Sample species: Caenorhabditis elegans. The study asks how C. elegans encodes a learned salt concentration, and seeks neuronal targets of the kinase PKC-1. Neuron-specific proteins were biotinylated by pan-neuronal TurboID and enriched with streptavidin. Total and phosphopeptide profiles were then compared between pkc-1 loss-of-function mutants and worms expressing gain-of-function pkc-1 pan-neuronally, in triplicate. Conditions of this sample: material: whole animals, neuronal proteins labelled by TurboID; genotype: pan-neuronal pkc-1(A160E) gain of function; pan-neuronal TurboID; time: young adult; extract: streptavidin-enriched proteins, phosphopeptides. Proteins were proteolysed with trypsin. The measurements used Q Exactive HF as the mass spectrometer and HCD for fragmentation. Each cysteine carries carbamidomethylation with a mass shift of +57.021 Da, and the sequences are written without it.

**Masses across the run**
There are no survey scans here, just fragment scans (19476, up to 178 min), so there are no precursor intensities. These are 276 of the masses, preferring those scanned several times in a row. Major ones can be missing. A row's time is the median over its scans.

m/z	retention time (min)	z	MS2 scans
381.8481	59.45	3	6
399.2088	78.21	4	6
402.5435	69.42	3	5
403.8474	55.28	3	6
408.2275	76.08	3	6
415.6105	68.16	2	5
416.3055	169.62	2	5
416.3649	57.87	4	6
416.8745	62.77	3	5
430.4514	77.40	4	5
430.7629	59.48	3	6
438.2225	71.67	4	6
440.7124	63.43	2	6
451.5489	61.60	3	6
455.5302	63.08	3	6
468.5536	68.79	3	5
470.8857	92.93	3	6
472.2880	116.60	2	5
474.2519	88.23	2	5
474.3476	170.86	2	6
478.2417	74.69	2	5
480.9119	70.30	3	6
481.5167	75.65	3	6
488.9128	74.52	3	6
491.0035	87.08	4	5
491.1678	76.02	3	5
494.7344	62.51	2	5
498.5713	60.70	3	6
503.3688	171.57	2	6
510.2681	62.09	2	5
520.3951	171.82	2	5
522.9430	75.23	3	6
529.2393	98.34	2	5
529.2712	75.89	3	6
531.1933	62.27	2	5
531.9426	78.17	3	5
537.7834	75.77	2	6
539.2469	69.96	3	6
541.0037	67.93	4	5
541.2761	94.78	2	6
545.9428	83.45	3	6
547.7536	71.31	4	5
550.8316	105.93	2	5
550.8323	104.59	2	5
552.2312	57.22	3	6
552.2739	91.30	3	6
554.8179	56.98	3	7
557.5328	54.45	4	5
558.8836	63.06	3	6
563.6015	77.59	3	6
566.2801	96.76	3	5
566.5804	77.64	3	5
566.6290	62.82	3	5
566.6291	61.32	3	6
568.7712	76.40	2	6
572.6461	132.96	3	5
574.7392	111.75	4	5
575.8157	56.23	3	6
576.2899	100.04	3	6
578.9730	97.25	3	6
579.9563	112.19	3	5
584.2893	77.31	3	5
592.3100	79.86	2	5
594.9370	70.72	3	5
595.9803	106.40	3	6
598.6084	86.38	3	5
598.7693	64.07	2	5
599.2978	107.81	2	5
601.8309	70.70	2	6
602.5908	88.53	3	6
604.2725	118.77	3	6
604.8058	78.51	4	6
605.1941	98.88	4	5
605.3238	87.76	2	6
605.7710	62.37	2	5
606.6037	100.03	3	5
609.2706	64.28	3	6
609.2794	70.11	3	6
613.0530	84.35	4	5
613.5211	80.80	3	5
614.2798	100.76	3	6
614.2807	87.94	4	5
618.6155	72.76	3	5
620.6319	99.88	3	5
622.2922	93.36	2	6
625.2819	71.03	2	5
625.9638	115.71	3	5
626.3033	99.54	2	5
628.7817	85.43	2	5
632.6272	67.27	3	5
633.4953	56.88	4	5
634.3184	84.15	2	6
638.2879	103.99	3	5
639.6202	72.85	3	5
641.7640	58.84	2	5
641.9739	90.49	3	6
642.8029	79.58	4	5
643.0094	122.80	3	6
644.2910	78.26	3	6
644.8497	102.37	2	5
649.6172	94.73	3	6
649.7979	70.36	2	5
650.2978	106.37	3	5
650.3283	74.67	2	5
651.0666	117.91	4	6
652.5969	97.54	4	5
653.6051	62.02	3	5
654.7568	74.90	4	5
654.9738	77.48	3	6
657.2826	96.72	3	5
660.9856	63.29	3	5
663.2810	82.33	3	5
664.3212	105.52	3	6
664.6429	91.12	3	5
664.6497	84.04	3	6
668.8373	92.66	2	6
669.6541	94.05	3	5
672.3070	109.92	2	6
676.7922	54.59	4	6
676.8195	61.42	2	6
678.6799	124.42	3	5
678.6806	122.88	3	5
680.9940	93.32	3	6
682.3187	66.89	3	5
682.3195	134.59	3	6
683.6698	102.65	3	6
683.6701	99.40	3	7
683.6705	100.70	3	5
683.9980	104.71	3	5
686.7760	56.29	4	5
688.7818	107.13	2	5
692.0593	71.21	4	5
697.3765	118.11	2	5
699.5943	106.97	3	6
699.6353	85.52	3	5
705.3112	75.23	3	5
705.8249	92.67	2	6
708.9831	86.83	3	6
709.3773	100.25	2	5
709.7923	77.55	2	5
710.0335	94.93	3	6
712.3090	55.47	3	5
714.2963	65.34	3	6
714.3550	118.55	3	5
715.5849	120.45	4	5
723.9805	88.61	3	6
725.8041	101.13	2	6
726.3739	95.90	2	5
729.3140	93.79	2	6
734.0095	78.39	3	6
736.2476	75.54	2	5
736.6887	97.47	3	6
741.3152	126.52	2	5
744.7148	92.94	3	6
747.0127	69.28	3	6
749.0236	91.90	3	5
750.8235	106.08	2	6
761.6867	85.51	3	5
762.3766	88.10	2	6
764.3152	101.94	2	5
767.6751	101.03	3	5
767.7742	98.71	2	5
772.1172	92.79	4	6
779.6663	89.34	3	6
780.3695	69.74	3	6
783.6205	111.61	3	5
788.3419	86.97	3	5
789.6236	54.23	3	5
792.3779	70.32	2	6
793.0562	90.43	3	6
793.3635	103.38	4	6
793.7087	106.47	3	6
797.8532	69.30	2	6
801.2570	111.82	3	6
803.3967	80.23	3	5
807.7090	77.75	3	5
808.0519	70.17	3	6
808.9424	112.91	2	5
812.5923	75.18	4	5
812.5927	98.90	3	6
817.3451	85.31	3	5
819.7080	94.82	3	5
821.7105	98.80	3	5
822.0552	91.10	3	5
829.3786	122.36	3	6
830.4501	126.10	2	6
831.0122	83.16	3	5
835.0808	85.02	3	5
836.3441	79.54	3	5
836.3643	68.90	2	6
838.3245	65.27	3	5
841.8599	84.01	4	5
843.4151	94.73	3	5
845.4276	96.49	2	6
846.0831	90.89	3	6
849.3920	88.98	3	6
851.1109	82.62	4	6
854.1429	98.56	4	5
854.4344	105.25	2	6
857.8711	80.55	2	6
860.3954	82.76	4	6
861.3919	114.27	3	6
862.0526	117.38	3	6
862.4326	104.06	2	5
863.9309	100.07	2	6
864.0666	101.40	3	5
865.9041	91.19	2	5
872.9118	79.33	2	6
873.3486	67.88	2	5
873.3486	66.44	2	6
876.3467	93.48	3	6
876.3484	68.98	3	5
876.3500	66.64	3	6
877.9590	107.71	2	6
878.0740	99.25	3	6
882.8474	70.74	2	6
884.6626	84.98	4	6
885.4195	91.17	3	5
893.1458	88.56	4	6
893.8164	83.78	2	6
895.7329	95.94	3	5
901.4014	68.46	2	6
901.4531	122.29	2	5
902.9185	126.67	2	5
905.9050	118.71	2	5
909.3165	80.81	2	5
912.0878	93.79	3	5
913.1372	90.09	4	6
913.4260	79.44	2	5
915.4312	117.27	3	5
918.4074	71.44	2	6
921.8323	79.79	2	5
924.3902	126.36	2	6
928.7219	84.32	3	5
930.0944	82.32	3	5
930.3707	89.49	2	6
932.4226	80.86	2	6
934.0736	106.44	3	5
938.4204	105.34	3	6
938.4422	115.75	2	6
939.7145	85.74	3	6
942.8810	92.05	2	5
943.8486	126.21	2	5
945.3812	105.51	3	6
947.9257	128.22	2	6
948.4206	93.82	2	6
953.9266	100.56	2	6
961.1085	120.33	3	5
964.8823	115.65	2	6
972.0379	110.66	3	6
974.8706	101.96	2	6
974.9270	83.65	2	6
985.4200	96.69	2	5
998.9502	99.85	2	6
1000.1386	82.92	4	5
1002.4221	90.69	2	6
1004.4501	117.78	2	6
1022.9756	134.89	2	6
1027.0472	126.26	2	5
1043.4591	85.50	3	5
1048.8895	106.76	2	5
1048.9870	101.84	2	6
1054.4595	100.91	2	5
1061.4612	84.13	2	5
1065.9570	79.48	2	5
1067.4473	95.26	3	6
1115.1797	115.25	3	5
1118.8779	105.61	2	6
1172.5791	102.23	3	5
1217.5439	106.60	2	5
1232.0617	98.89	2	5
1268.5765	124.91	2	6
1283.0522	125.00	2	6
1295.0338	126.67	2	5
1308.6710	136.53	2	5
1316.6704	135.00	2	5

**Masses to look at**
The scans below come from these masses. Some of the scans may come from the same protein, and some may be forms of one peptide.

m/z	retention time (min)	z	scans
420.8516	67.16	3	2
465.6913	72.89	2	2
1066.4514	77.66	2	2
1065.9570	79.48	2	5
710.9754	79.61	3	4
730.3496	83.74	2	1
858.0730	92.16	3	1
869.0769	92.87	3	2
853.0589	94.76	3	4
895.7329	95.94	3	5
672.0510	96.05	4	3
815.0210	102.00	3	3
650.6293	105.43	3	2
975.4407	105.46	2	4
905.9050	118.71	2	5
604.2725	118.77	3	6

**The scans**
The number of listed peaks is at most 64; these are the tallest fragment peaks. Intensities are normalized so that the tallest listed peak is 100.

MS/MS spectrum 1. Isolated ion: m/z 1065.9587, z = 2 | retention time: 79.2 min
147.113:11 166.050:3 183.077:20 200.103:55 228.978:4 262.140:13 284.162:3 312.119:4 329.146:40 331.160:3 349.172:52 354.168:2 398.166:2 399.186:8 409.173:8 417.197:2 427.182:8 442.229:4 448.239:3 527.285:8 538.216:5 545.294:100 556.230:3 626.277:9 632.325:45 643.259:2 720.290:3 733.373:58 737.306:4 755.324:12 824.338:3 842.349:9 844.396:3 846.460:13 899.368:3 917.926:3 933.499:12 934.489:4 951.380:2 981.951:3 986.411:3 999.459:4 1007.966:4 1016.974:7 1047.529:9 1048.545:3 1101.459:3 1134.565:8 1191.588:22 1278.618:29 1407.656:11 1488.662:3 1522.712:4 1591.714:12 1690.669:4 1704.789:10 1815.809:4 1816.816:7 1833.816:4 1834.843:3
Peak annotations:
| m/z | ion |
|---|---|
| 147.113 | y1 +K |
| 262.140 | y2 +D |
| 349.172 | y3 +S |
| 448.239 | y4 +V |
| 545.294 | y5 +P |
| 632.325 | y6 +S |
| 733.373 | y7 +T |
| 846.460 | y8 +I |
| 1047.529 | y10 +NS |
| 1134.565 | y11 +S |
| 1191.588 | y12 +G |
| 1278.618 | y13 +S |
| 1407.656 | y14 +E |
| 200.103 | b2 +AQ |
| 329.146 | b3 +E |
| 442.229 | b4 +L |
| 331.160 | y3-18 |
| 527.285 | y5-18 |
| 1591.714 | y16-98 |
| 1704.789 | y17-98 |
| 183.077 | b2-17 |
| 312.119 | b3-17 |
| 626.277 | b6-98 |
| 755.324 | b7-98 |
| 842.349 | b8-98 |
| 899.368 | b9-98 |
| 986.411 | b10-98 |
| 1016.974 | prec-98^2+ |
| 284.162 | int. SPV |
| 399.186 | int. PVSD |
Leading candidate: AQELS(ph)DESGSNSITSPVSDK [high]

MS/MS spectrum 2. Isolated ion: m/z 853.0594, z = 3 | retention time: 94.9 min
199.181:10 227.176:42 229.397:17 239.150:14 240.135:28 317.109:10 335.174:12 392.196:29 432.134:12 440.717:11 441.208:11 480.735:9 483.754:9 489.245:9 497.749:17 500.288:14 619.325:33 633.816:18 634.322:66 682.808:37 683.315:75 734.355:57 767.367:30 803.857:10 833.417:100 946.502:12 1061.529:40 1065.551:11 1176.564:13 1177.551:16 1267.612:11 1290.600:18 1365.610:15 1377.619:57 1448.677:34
Peak annotations:
| m/z | ion |
|---|---|
| 335.174 | y3 +GMK |
| 392.196 | y4 +G |
| 619.325 | y6 +NL |
| 734.355 | y7 +D |
| 833.417 | y8 +V |
| 946.502 | y9 +I |
| 1061.529 | y10 +D |
| 1176.564 | y11 +D |
| 1290.600 | y12 +N |
| 1377.619 | y13 +S |
| 1448.677 | y14 +A |
| 239.150 | b2-18 |
| 240.135 | b2-17 |
| 317.109 | int. SND |
| 432.134 | int. SNDD |
Leading candidate: QKS(ph)KSDQNLASNDDIVDNLGGMK [low] / QKSKS(ph)DQNLASNDDIVDNLGGMK [low] / QKSKSDQNLAS(ph)NDDIVDNLGGMK [very low]

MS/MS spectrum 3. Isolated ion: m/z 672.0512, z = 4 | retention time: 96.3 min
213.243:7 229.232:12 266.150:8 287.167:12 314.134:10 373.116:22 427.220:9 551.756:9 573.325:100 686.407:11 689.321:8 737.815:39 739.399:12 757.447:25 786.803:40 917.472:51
Peak annotations:
| m/z | ion |
|---|---|
| 573.325 | y5 |
| 287.167 | y5^2+ |
| 686.407 | y6 +I |
| 757.447 | y7 +A |
| 917.472 | y8 +C |
| 786.803 | b13^2+ |
| 551.756 | b10-98^2+ |
| 737.815 | b13-98^2+ |
| 314.134 | int. PES |
| 373.116 | int. PCD |
| 427.220 | int. IPES |
Leading candidate: NKGEART(ph)PVS(ph)PCDPVCAIPESIK [fairly high]

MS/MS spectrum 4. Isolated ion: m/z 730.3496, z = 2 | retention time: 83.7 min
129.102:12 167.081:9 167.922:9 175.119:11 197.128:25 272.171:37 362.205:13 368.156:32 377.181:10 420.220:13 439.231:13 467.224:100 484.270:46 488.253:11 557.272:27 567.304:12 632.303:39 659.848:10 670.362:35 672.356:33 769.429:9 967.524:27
Peak annotations:
| m/z | ion |
|---|---|
| 175.119 | y1 +R |
| 420.220 | y4 +TGS |
| 557.272 | y5 +H |
| 670.362 | y6 +L |
| 769.429 | y7 +V |
| 967.524 | y9 +PT |
| 484.270 | y9^2+ |
Leading candidate: (pyro)-QVTT(ph)PTVLHTGSR [fairly high] / (pyro)-QVT(ph)TPTVLHTGSR [very low]

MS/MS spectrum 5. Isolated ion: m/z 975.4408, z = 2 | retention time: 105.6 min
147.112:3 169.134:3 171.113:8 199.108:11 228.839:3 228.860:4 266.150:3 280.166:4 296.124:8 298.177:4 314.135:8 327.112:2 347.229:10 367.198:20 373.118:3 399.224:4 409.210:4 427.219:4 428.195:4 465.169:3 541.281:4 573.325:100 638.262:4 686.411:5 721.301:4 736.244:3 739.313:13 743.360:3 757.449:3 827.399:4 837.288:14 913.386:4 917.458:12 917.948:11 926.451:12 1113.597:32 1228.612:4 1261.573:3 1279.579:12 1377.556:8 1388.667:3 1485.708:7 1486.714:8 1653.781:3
Against scan 3, the neutral mass is about 735.31 Da lighter. The peaks in common include scan 3's y5, y6, y7 and y8.
Peak annotations:
| m/z | ion |
|---|---|
| 147.112 | y1 +K |
| 347.229 | y3 +SI |
| 573.325 | y5 +PE |
| 686.411 | y6 +I |
| 757.449 | y7 +A |
| 917.458 | y8 +C |
| 1113.597 | y10 +PV |
| 1228.612 | y11 +D |
| 1388.667 | y12 +C |
| 1485.708 | y13 +P |
| 743.360 | y13^2+ |
| 199.108 | b2 +TP |
| 298.177 | b3 +V |
| 465.169 | b4 +S(ph) |
| 837.288 | b7 +PCD |
| 1377.556 | b12 |
| 1653.781 | y15-98 |
| 827.399 | y15-98^2+ |
| 280.166 | b3-18 |
| 367.198 | b4-98 |
| 739.313 | b7-98 |
| 1279.579 | b12-98 |
| 171.113 | a2 |
| 926.451 | prec-98^2+ |
| 296.124 | int. PES-18 |
| 314.135 | int. PES |
| 373.118 | int. PCD |
| 427.219 | int. IPES |
| 428.195 | int. PVCA |
| 541.281 | int. PVCAI |
| 1486.714 | y13 M+1 |
Leading candidate: TPVS(ph)PCDPVCAIPESIK [high]

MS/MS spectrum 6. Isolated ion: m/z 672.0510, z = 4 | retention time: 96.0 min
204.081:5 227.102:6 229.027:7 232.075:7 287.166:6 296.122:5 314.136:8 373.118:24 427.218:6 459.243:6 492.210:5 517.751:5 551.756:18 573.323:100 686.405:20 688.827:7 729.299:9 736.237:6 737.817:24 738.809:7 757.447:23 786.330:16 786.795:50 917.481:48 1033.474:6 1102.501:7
The same precursor as scan 3 and at about the same time. The peaks in common include scan 3's b13^2+, y5, y5^2+, y6, y7 and y8.
Peak annotations:
| m/z | ion |
|---|---|
| 573.323 | y5 |
| 287.166 | y5^2+ |
| 686.405 | y6 +I |
| 757.447 | y7 +A |
| 917.481 | y8 +C |
| 459.243 | y8^2+ |
| 1033.474 | b9 |
| 729.299 | b12^2+ +S(ph)PC |
| 786.795 | b13^2+ +D |
| 1102.501 | b10-98 |
| 551.756 | b10-98^2+ |
| 737.817 | b13-98^2+ |
| 786.330 | b14-98^2+ |
| 204.081 | int. CA-28 |
| 227.102 | int. PE |
| 232.075 | int. CA |
| 296.122 | int. PES-18 |
| 314.136 | int. PES |
| 373.118 | int. PCD |
| 427.218 | int. IPES |
| 736.237 | int. PVS(ph)PCD |
Leading candidate: NKGEART(ph)PVS(ph)PCDPVCAIPESIK [fairly high]

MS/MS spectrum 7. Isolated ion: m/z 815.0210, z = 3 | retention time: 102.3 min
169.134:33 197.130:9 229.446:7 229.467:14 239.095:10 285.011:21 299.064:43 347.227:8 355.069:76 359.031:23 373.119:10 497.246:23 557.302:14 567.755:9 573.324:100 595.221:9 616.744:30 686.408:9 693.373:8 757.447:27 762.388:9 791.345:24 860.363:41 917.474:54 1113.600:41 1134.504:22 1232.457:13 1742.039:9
Compared with scan 6, this peptide measures about 242.13 Da lighter. Shared peaks include scan 6's y5, y6, y7 and y8. Shifted by that mass: that scan's b9 to 791.345 (b7 here).
Peak annotations:
| m/z | ion |
|---|---|
| 347.227 | y3 +SIK |
| 573.324 | y5 +PE |
| 686.408 | y6 +I |
| 757.447 | y7 +A |
| 917.474 | y8 +C |
| 1113.600 | y10 +PV |
| 557.302 | y10^2+ |
| 595.221 | b5 |
| 791.345 | b7 +PV |
| 497.246 | b5-98 |
| 693.373 | b7-98 |
| 860.363 | b8-98 |
| 616.744 | b11-98^2+ |
| 169.134 | int. PV-28 |
| 197.130 | int. PV |
| 373.119 | int. PCD |
Leading candidate: GEART(ph)PVS(ph)PCDPVCAIPESIK [fairly high]

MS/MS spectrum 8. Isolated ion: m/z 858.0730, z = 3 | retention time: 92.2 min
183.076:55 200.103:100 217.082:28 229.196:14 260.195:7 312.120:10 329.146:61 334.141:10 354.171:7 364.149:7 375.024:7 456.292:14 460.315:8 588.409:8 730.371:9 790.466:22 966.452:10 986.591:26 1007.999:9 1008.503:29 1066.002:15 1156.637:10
Compared with scan 1, the neutral mass is about 441.29 Da heavier. Shared peaks include scan 1's b2 and b3. Shifted by that mass: scan 1's y1 to 588.409 (y5 here), y3 to 790.466 (y7 here), y5 to 986.591 (y9 here).
Peak annotations:
| m/z | ion |
|---|---|
| 260.195 | y2 +IK |
| 460.315 | y4 +SL |
| 588.409 | y5 +K |
| 790.466 | y7 +SD |
| 986.591 | y9 +PV |
| 1066.002 | y20^2+ |
| 200.103 | b2 +AQ |
| 329.146 | b3 +E |
| 183.076 | b2-17 |
| 312.120 | b3-17 |
| 217.082 | int. ES |
Leading candidate: AQELSDESGSNSITS(ph)PVSDKSLIK [low] / AQELSDESGSNS(ph)ITSPVSDKSLIK [very low] / AQELSDESGSNSIT(ph)SPVSDKSLIK [very low] / AQELSDESGS(ph)NSITSPVSDKSLIK [very low]

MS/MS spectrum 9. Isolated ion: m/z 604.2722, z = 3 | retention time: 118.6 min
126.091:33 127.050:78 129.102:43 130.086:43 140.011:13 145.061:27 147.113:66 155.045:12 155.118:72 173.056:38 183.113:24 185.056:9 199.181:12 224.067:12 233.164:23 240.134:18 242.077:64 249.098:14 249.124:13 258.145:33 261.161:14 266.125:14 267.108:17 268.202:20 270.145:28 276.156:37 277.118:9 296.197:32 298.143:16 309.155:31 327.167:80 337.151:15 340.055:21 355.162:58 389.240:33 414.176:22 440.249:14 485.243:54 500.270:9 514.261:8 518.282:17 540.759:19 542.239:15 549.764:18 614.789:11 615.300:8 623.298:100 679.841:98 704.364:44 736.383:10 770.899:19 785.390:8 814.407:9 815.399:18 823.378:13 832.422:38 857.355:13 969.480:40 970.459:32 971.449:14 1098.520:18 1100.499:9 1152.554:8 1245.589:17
Peak annotations:
| m/z | ion |
|---|---|
| 147.113 | y1 +K |
| 276.156 | y2 +E |
| 389.240 | y3 +L |
| 518.282 | y4 +E |
| 704.364 | y5 +W |
| 832.422 | y6 +Q |
| 969.480 | y7 +H |
| 485.243 | y7^2+ |
| 1098.520 | y8 +E |
| 549.764 | y8^2+ |
| 1245.589 | y9 +F |
| 623.298 | y9^2+ |
| 679.841 | y10^2+ +I |
| 736.383 | y11^2+ +L |
| 173.056 | b2 +GD |
| 340.055 | b3 +S(ph) |
| 129.102 | y1-18 |
| 130.086 | y1-17 |
| 258.145 | y2-18 |
| 500.270 | y4-18 |
| 814.407 | y6-18 |
| 815.399 | y6-17 |
| 540.759 | y8-18^2+ |
| 614.789 | y9-17^2+ |
| 770.899 | y12-98^2+ |
| 155.045 | b2-18 |
| 242.077 | b3-98 |
| 355.162 | b4-98 |
| 145.061 | a2 |
| 233.164 | int. IF-28 |
| 249.098 | int. EH-18 |
| 249.124 | int. FE-28 |
| 261.161 | int. IF |
| 266.125 | int. HQ |
| 267.108 | int. EH |
| 277.118 | int. FE |
| 414.176 | int. FEH |
| 542.239 | int. FEHQ |
Leading candidate: GDS(ph)LIFEHQWELEK [high]

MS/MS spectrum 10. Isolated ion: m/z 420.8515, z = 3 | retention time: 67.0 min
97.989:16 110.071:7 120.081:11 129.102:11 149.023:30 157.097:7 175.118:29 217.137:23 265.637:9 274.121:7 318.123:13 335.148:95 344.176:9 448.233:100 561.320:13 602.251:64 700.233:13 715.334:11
Peak annotations:
| m/z | ion |
|---|---|
| 175.118 | y1 +R |
| 335.148 | y2 +C |
| 448.233 | y3 +L |
| 561.320 | y4 +L |
| 700.233 | b6 |
| 318.123 | y2-17 |
| 602.251 | b6-98 |
| 715.334 | b7-98 |
| 274.121 | int. LC |
Leading candidate: S(ph)SRSSDLLCR [very low] / SSRS(ph)SDLLCR [very low] / SS(ph)RSSDLLCR [very low] / SSRSS(ph)DLLCR [very low]

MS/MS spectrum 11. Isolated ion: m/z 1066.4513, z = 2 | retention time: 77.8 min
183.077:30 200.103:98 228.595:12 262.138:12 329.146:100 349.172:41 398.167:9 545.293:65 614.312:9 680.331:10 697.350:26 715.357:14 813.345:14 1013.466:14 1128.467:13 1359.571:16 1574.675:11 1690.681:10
Peak annotations:
| m/z | ion |
|---|---|
| 262.138 | y2 +DK |
| 349.172 | y3 +S |
| 545.293 | y5 +PV |
| 813.345 | y7 +TS(ph) |
| 200.103 | b2 +AQ |
| 329.146 | b3 +E |
| 614.312 | y6-98 |
| 715.357 | y7-98 |
| 183.077 | b2-17 |
Leading candidate: AQELSDESGSNSITS(ph)PVSDK picked at isotope +1 [low] / AQELSDESGSN(deam)SIT(ph)SPVSDK [low]

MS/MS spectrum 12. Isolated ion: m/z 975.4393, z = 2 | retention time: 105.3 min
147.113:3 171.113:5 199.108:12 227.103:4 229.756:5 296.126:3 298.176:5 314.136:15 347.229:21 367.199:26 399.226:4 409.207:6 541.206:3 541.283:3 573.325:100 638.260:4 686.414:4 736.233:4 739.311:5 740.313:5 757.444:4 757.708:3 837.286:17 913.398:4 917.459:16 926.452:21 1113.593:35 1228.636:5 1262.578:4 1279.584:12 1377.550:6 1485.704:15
The same precursor as scan 5 and at about the same time. The peaks in common include that scan's y1, y3, y5, y6, y7, y10, y11 and y13.
Peak annotations:
| m/z | ion |
|---|---|
| 147.113 | y1 +K |
| 347.229 | y3 +SI |
| 573.325 | y5 +PE |
| 686.414 | y6 +I |
| 757.444 | y7 +A |
| 1113.593 | y10 +PVC |
| 1228.636 | y11 +D |
| 1485.704 | y13 +PC |
| 199.108 | b2 +TP |
| 298.176 | b3 +V |
| 837.286 | b7 |
| 1377.550 | b12 |
| 367.199 | b4-98 |
| 739.311 | b7-98 |
| 1279.584 | b12-98 |
| 171.113 | a2 |
| 926.452 | prec-98^2+ |
| 227.103 | int. PE |
| 296.126 | int. PES-18 |
| 314.136 | int. PES |
| 541.283 | int. PVCAI |
| 736.233 | int. PVS(ph)PCD |
Leading candidate: TPVS(ph)PCDPVCAIPESIK [high]

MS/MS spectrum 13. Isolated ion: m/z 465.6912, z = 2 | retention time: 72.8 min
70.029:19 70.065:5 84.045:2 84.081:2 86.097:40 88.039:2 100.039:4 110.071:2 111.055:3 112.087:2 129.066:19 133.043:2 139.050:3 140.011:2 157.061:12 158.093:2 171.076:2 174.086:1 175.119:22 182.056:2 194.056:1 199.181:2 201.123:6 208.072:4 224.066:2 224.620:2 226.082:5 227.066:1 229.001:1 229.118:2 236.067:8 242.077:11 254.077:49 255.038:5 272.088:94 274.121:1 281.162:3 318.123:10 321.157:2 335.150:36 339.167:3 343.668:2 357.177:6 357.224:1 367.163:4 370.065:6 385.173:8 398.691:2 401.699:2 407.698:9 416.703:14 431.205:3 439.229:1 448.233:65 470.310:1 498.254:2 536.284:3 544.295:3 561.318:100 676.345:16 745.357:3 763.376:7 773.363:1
Peak annotations:
| m/z | ion |
|---|---|
| 175.119 | y1 +R |
| 335.150 | y2 +C |
| 448.233 | y3 +L |
| 561.318 | y4 +L |
| 281.162 | y4^2+ |
| 676.345 | y5 +D |
| 763.376 | y6 +S |
| 255.038 | b2 +S(ph)S |
| 370.065 | b3 +D |
| 158.093 | y1-17 |
| 318.123 | y2-17 |
| 431.205 | y3-17 |
| 544.295 | y4-17 |
| 157.061 | b2-98 |
| 272.088 | b3-98 |
| 385.173 | b4-98 |
| 498.254 | b5-98 |
| 140.011 | a1 |
| 416.703 | prec-98^2+ |
| 201.123 | int. DL-28 |
| 229.118 | int. DL |
| 274.121 | int. LC |
| 86.097 | immonium L/I |
| 88.039 | immonium D |
| 112.087 | immonium R-17 |
| 133.043 | immonium C(cam) |
Leading candidate: S(ph)SDLLCR [medium] / SS(ph)DLLCR [very low]

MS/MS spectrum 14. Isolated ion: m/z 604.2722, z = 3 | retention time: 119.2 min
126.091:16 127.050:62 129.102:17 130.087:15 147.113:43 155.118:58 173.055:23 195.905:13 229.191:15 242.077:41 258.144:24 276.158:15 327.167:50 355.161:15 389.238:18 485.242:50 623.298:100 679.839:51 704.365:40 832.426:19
The same precursor as scan 9. Recurring here: scan 9's y1, y2, y3, y5, y6, y7^2+, y9^2+ and y10^2+.
Peak annotations:
| m/z | ion |
|---|---|
| 147.113 | y1 +K |
| 276.158 | y2 +E |
| 389.238 | y3 +L |
| 704.365 | y5 +WE |
| 832.426 | y6 +Q |
| 485.242 | y7^2+ +H |
| 623.298 | y9^2+ +FE |
| 679.839 | y10^2+ +I |
| 173.055 | b2 +GD |
| 129.102 | y1-18 |
| 130.087 | y1-17 |
| 258.144 | y2-18 |
| 242.077 | b3-98 |
| 355.161 | b4-98 |
Leading candidate: GDS(ph)LIFEHQWELEK [high]

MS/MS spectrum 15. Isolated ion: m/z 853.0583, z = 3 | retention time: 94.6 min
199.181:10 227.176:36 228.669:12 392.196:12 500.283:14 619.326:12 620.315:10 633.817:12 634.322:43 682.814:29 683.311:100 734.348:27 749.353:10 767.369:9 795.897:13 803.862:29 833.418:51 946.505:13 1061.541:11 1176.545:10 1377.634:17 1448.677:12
Peak annotations:
| m/z | ion |
|---|---|
| 392.196 | y4 |
| 619.326 | y6 +NL |
| 734.348 | y7 +D |
| 833.418 | y8 +V |
| 946.505 | y9 +I |
| 1061.541 | y10 +D |
| 1176.545 | y11 +D |
| 1377.634 | y13 +SN |
| 1448.677 | y14 +A |
Leading candidate: QKSKS(ph)DQNLASNDDIVDNLGGMK [low] / QKS(ph)KSDQNLASNDDIVDNLGGMK [low]

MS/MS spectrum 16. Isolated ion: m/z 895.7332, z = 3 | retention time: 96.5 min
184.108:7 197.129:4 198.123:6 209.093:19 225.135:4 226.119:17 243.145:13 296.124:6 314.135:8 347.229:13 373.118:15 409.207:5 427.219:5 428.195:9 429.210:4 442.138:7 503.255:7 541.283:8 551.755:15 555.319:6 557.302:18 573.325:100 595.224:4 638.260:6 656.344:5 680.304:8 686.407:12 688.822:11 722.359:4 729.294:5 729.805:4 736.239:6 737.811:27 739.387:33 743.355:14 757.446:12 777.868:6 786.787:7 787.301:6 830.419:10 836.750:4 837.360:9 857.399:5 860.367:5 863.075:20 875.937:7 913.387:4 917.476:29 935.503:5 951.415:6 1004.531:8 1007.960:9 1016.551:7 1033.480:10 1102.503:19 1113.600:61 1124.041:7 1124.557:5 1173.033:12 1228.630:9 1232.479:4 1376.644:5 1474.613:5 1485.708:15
Same neutral mass as scan 3, in a different charge state and at about the same time. The peaks in common include scan 3's y5, y6, y7 and y8.
Peak annotations:
| m/z | ion |
|---|---|
| 347.229 | y3 +SIK |
| 573.325 | y5 +PE |
| 686.407 | y6 +I |
| 757.446 | y7 +A |
| 917.476 | y8 +C |
| 1016.551 | y9 +V |
| 1113.600 | y10 +P |
| 557.302 | y10^2+ |
| 1228.630 | y11 +D |
| 1485.708 | y13 +PC |
| 743.355 | y13^2+ |
| 243.145 | b2 +NK |
| 429.210 | b4 +GE |
| 656.344 | b6 +AR |
| 837.360 | b7 +T(ph) |
| 1033.480 | b9 +PV |
| 555.319 | y5-18 |
| 777.868 | y14-98^2+ |
| 875.937 | y16-98^2+ |
| 1173.033 | y21-98^2+ |
| 225.135 | b2-18 |
| 226.119 | b2-17 |
| 739.387 | b7-98 |
| 935.503 | b9-98 |
| 1102.503 | b10-98 |
| 551.755 | b10-98^2+ |
| 680.304 | b12-98^2+ |
| 1474.613 | b13-98 |
| 737.811 | b13-98^2+ |
| 951.415 | b17-98^2+ |
| 863.075 | prec-98^3+ |
| 197.129 | int. PV |
| 296.124 | int. PES-18 |
| 314.135 | int. PES |
| 373.118 | int. PCD |
| 427.219 | int. IPES |
| 428.195 | int. PVCA |
| 541.283 | int. PVCAI |
| 736.239 | int. PVS(ph)PCD |
Leading candidate: NKGEART(ph)PVS(ph)PCDPVCAIPESIK [high]

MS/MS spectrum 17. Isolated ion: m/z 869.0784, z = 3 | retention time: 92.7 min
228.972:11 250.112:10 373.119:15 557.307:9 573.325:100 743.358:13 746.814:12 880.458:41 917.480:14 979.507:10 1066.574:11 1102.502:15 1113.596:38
Peak annotations:
| m/z | ion |
|---|---|
| 573.325 | y5 |
| 917.480 | y8 +CAI |
| 1113.596 | y10 +PV |
| 557.307 | y10^2+ |
| 743.358 | y13^2+ +PCD |
| 746.814 | b13^2+ |
| 1102.502 | b10-18 |
| 373.119 | int. PCD |
Leading candidate: NKGEART(ph)PVSPCDPVCAIPESIK [low] / NKGEARTPVS(ph)PCDPVCAIPESIK [very low]

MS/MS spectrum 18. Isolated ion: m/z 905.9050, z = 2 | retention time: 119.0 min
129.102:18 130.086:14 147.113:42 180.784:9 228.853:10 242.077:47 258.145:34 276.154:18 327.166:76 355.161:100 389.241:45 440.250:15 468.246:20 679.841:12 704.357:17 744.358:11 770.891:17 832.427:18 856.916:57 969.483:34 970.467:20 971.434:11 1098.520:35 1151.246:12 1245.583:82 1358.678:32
The same neutral mass as scan 9, in a different charge state and at about the same time. Shared peaks include scan 9's y2, y3, y5, y6, y7, y8, y9 and y10^2+.
Peak annotations:
| m/z | ion |
|---|---|
| 147.113 | y1 +K |
| 276.154 | y2 +E |
| 389.241 | y3 +L |
| 704.357 | y5 +WE |
| 832.427 | y6 +Q |
| 969.483 | y7 +H |
| 1098.520 | y8 +E |
| 1245.583 | y9 +F |
| 1358.678 | y10 +I |
| 679.841 | y10^2+ |
| 129.102 | y1-18 |
| 130.086 | y1-17 |
| 258.145 | y2-18 |
| 770.891 | y12-98^2+ |
| 242.077 | b3-98 |
| 355.161 | b4-98 |
| 468.246 | b5-98 |
| 744.358 | b7-98 |
| 856.916 | prec-98^2+ |
Leading candidate: GDS(ph)LIFEHQWELEK [high]

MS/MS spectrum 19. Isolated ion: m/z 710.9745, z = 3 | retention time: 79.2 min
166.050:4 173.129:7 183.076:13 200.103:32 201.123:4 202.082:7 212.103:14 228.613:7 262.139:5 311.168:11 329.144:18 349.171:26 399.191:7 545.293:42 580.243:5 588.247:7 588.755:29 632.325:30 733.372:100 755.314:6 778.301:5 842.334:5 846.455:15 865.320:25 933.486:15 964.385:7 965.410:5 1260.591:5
Peak annotations:
| m/z | ion |
|---|---|
| 262.139 | y2 +DK |
| 349.171 | y3 +S |
| 545.293 | y5 +PV |
| 632.325 | y6 +S |
| 733.372 | y7 +T |
| 846.455 | y8 +I |
| 933.486 | y9 +S |
| 200.103 | b2 +AQ |
| 329.144 | b3 +E |
| 183.076 | b2-17 |
| 755.314 | b7-98 |
| 173.129 | int. SI-28 |
| 201.123 | int. SI |
| 202.082 | int. SN |
Leading candidate: AQELS(ph)DESGSNSITSPVSDK [low] / AQELSDES(ph)GSNSITSPVSDK [very low] / AQELSDESGS(ph)NSITSPVSDK [very low]

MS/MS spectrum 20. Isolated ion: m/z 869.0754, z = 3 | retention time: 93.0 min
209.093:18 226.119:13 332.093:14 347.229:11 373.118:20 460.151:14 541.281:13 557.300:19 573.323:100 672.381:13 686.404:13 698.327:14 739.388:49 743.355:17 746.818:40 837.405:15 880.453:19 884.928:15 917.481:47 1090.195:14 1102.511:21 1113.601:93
Relative to scan 6, this peptide measures about 79.97 Da lighter. The peaks in common include scan 6's y5, y6 and y8. Moved by the same mass, divided by the ion's charge: that scan's b13^2+ to 746.818.
Peak annotations:
| m/z | ion |
|---|---|
| 347.229 | y3 +SIK |
| 573.323 | y5 +PE |
| 686.404 | y6 +I |
| 917.481 | y8 +CA |
| 1113.601 | y10 +PV |
| 557.300 | y10^2+ |
| 743.355 | y13^2+ +PCD |
| 884.928 | y16^2+ +PVS |
| 746.818 | b13^2+ |
| 226.119 | b2-17 |
| 739.388 | b7-98 |
| 1102.511 | b10-18 |
| 373.118 | int. PCD |
| 460.151 | int. SPCD |
| 541.281 | int. PVCAI |
Leading candidate: NKGEART(ph)PVSPCDPVCAIPESIK [medium] / NKGEARTPVS(ph)PCDPVCAIPESIK [very low]

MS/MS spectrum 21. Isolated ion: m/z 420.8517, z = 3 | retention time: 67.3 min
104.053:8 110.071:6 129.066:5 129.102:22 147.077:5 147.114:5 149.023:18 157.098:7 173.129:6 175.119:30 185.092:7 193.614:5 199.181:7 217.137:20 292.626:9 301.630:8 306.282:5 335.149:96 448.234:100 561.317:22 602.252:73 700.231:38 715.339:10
Peak annotations:
| m/z | ion |
|---|---|
| 175.119 | y1 +R |
| 335.149 | y2 +C |
| 448.234 | y3 +L |
| 561.317 | y4 +L |
| 700.231 | b6 |
| 602.252 | b6-98 |
| 301.630 | b6-98^2+ |
| 715.339 | b7-98 |
| 147.077 | a2 |
Leading candidate: SSRS(ph)SDLLCR [very low] / SS(ph)RSSDLLCR [very low] / S(ph)SRSSDLLCR [very low] / SSRSS(ph)DLLCR [very low]

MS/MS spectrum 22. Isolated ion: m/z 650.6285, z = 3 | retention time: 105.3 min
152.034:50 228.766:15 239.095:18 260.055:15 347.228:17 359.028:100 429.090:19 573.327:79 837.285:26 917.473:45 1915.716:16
Peak annotations:
| m/z | ion |
|---|---|
| 347.228 | y3 +SIK |
| 573.327 | y5 +PE |
| 917.473 | y8 +CAI |
| 837.285 | b7 |
Leading candidate: T(ph)PVSPCDPVCAIPESIK [low] / TPVS(ph)PCDPVCAIPESIK [low]

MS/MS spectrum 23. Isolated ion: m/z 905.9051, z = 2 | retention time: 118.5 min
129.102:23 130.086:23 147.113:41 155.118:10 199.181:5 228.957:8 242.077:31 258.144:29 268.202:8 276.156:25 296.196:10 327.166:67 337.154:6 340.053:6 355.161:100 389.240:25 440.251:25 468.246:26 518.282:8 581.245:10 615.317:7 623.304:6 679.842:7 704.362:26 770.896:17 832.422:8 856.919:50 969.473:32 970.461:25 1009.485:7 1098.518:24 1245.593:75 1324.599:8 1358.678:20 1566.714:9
Same precursor as scan 18. Shared peaks include scan 18's y3, y5, y6, y7, y8, y9, y10 and y10^2+.
Peak annotations:
| m/z | ion |
|---|---|
| 147.113 | y1 +K |
| 276.156 | y2 +E |
| 389.240 | y3 +L |
| 518.282 | y4 +E |
| 704.362 | y5 +W |
| 832.422 | y6 +Q |
| 969.473 | y7 +H |
| 1098.518 | y8 +E |
| 1245.593 | y9 +F |
| 623.304 | y9^2+ |
| 1358.678 | y10 +I |
| 679.842 | y10^2+ |
| 340.053 | b3 +GDS(ph) |
| 129.102 | y1-18 |
| 130.086 | y1-17 |
| 258.144 | y2-18 |
| 770.896 | y12-98^2+ |
| 242.077 | b3-98 |
| 355.161 | b4-98 |
| 468.246 | b5-98 |
| 615.317 | b6-98 |
| 1009.485 | b9-98 |
| 1324.599 | b11-98 |
| 1566.714 | b13-98 |
| 856.919 | prec-98^2+ |
| 581.245 | int. EHQW |
Leading candidate: GDS(ph)LIFEHQWELEK [high]

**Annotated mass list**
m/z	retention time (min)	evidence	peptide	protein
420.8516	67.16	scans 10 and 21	SSRS(ph)SDLLCR (site uncertain)	unc-104
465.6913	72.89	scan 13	S(ph)SDLLCR (site uncertain)	unc-104
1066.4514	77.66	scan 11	AQELSDESGSNSITS(ph)PVSDK picked at isotope +1 (modification uncertain)	unc-104
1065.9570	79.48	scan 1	AQELS(ph)DESGSNSITSPVSDK	unc-104
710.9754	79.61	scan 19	AQELS(ph)DESGSNSITSPVSDK (site uncertain)	unc-104
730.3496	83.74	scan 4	(pyro)-QVTT(ph)PTVLHTGSR (site uncertain)	unc-104
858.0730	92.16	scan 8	AQELSDESGSNSITS(ph)PVSDKSLIK (uncertain)	unc-104, if the peptide is right
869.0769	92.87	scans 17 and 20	NKGEART(ph)PVSPCDPVCAIPESIK (site uncertain)	unc-104
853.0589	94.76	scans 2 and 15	QKS(ph)KSDQNLASNDDIVDNLGGMK (site uncertain)	unc-104
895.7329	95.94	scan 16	NKGEART(ph)PVS(ph)PCDPVCAIPESIK	unc-104
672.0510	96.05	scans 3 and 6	NKGEART(ph)PVS(ph)PCDPVCAIPESIK	unc-104
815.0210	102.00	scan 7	GEART(ph)PVS(ph)PCDPVCAIPESIK	unc-104
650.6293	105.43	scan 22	T(ph)PVSPCDPVCAIPESIK (site uncertain)	unc-104
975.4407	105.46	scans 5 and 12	TPVS(ph)PCDPVCAIPESIK	unc-104
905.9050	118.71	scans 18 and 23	GDS(ph)LIFEHQWELEK	unc-104
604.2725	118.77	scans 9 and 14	GDS(ph)LIFEHQWELEK	unc-104

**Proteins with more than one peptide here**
- Scans 1, 2, 3, 4, 5, 6, 7, 9, 10, 11, 12, 13, 14, 15, 16, 18, 19, 20, 21, 22 and 23: 9 peptides of Kinesin-like protein unc-104 (unc-104, P23678). These scans cover residues 539-551, 1286-1299, 1324-1346, 1378-1397 and 1402-1434 of its 1584 residues. Scans 8 and 17 may belong here too.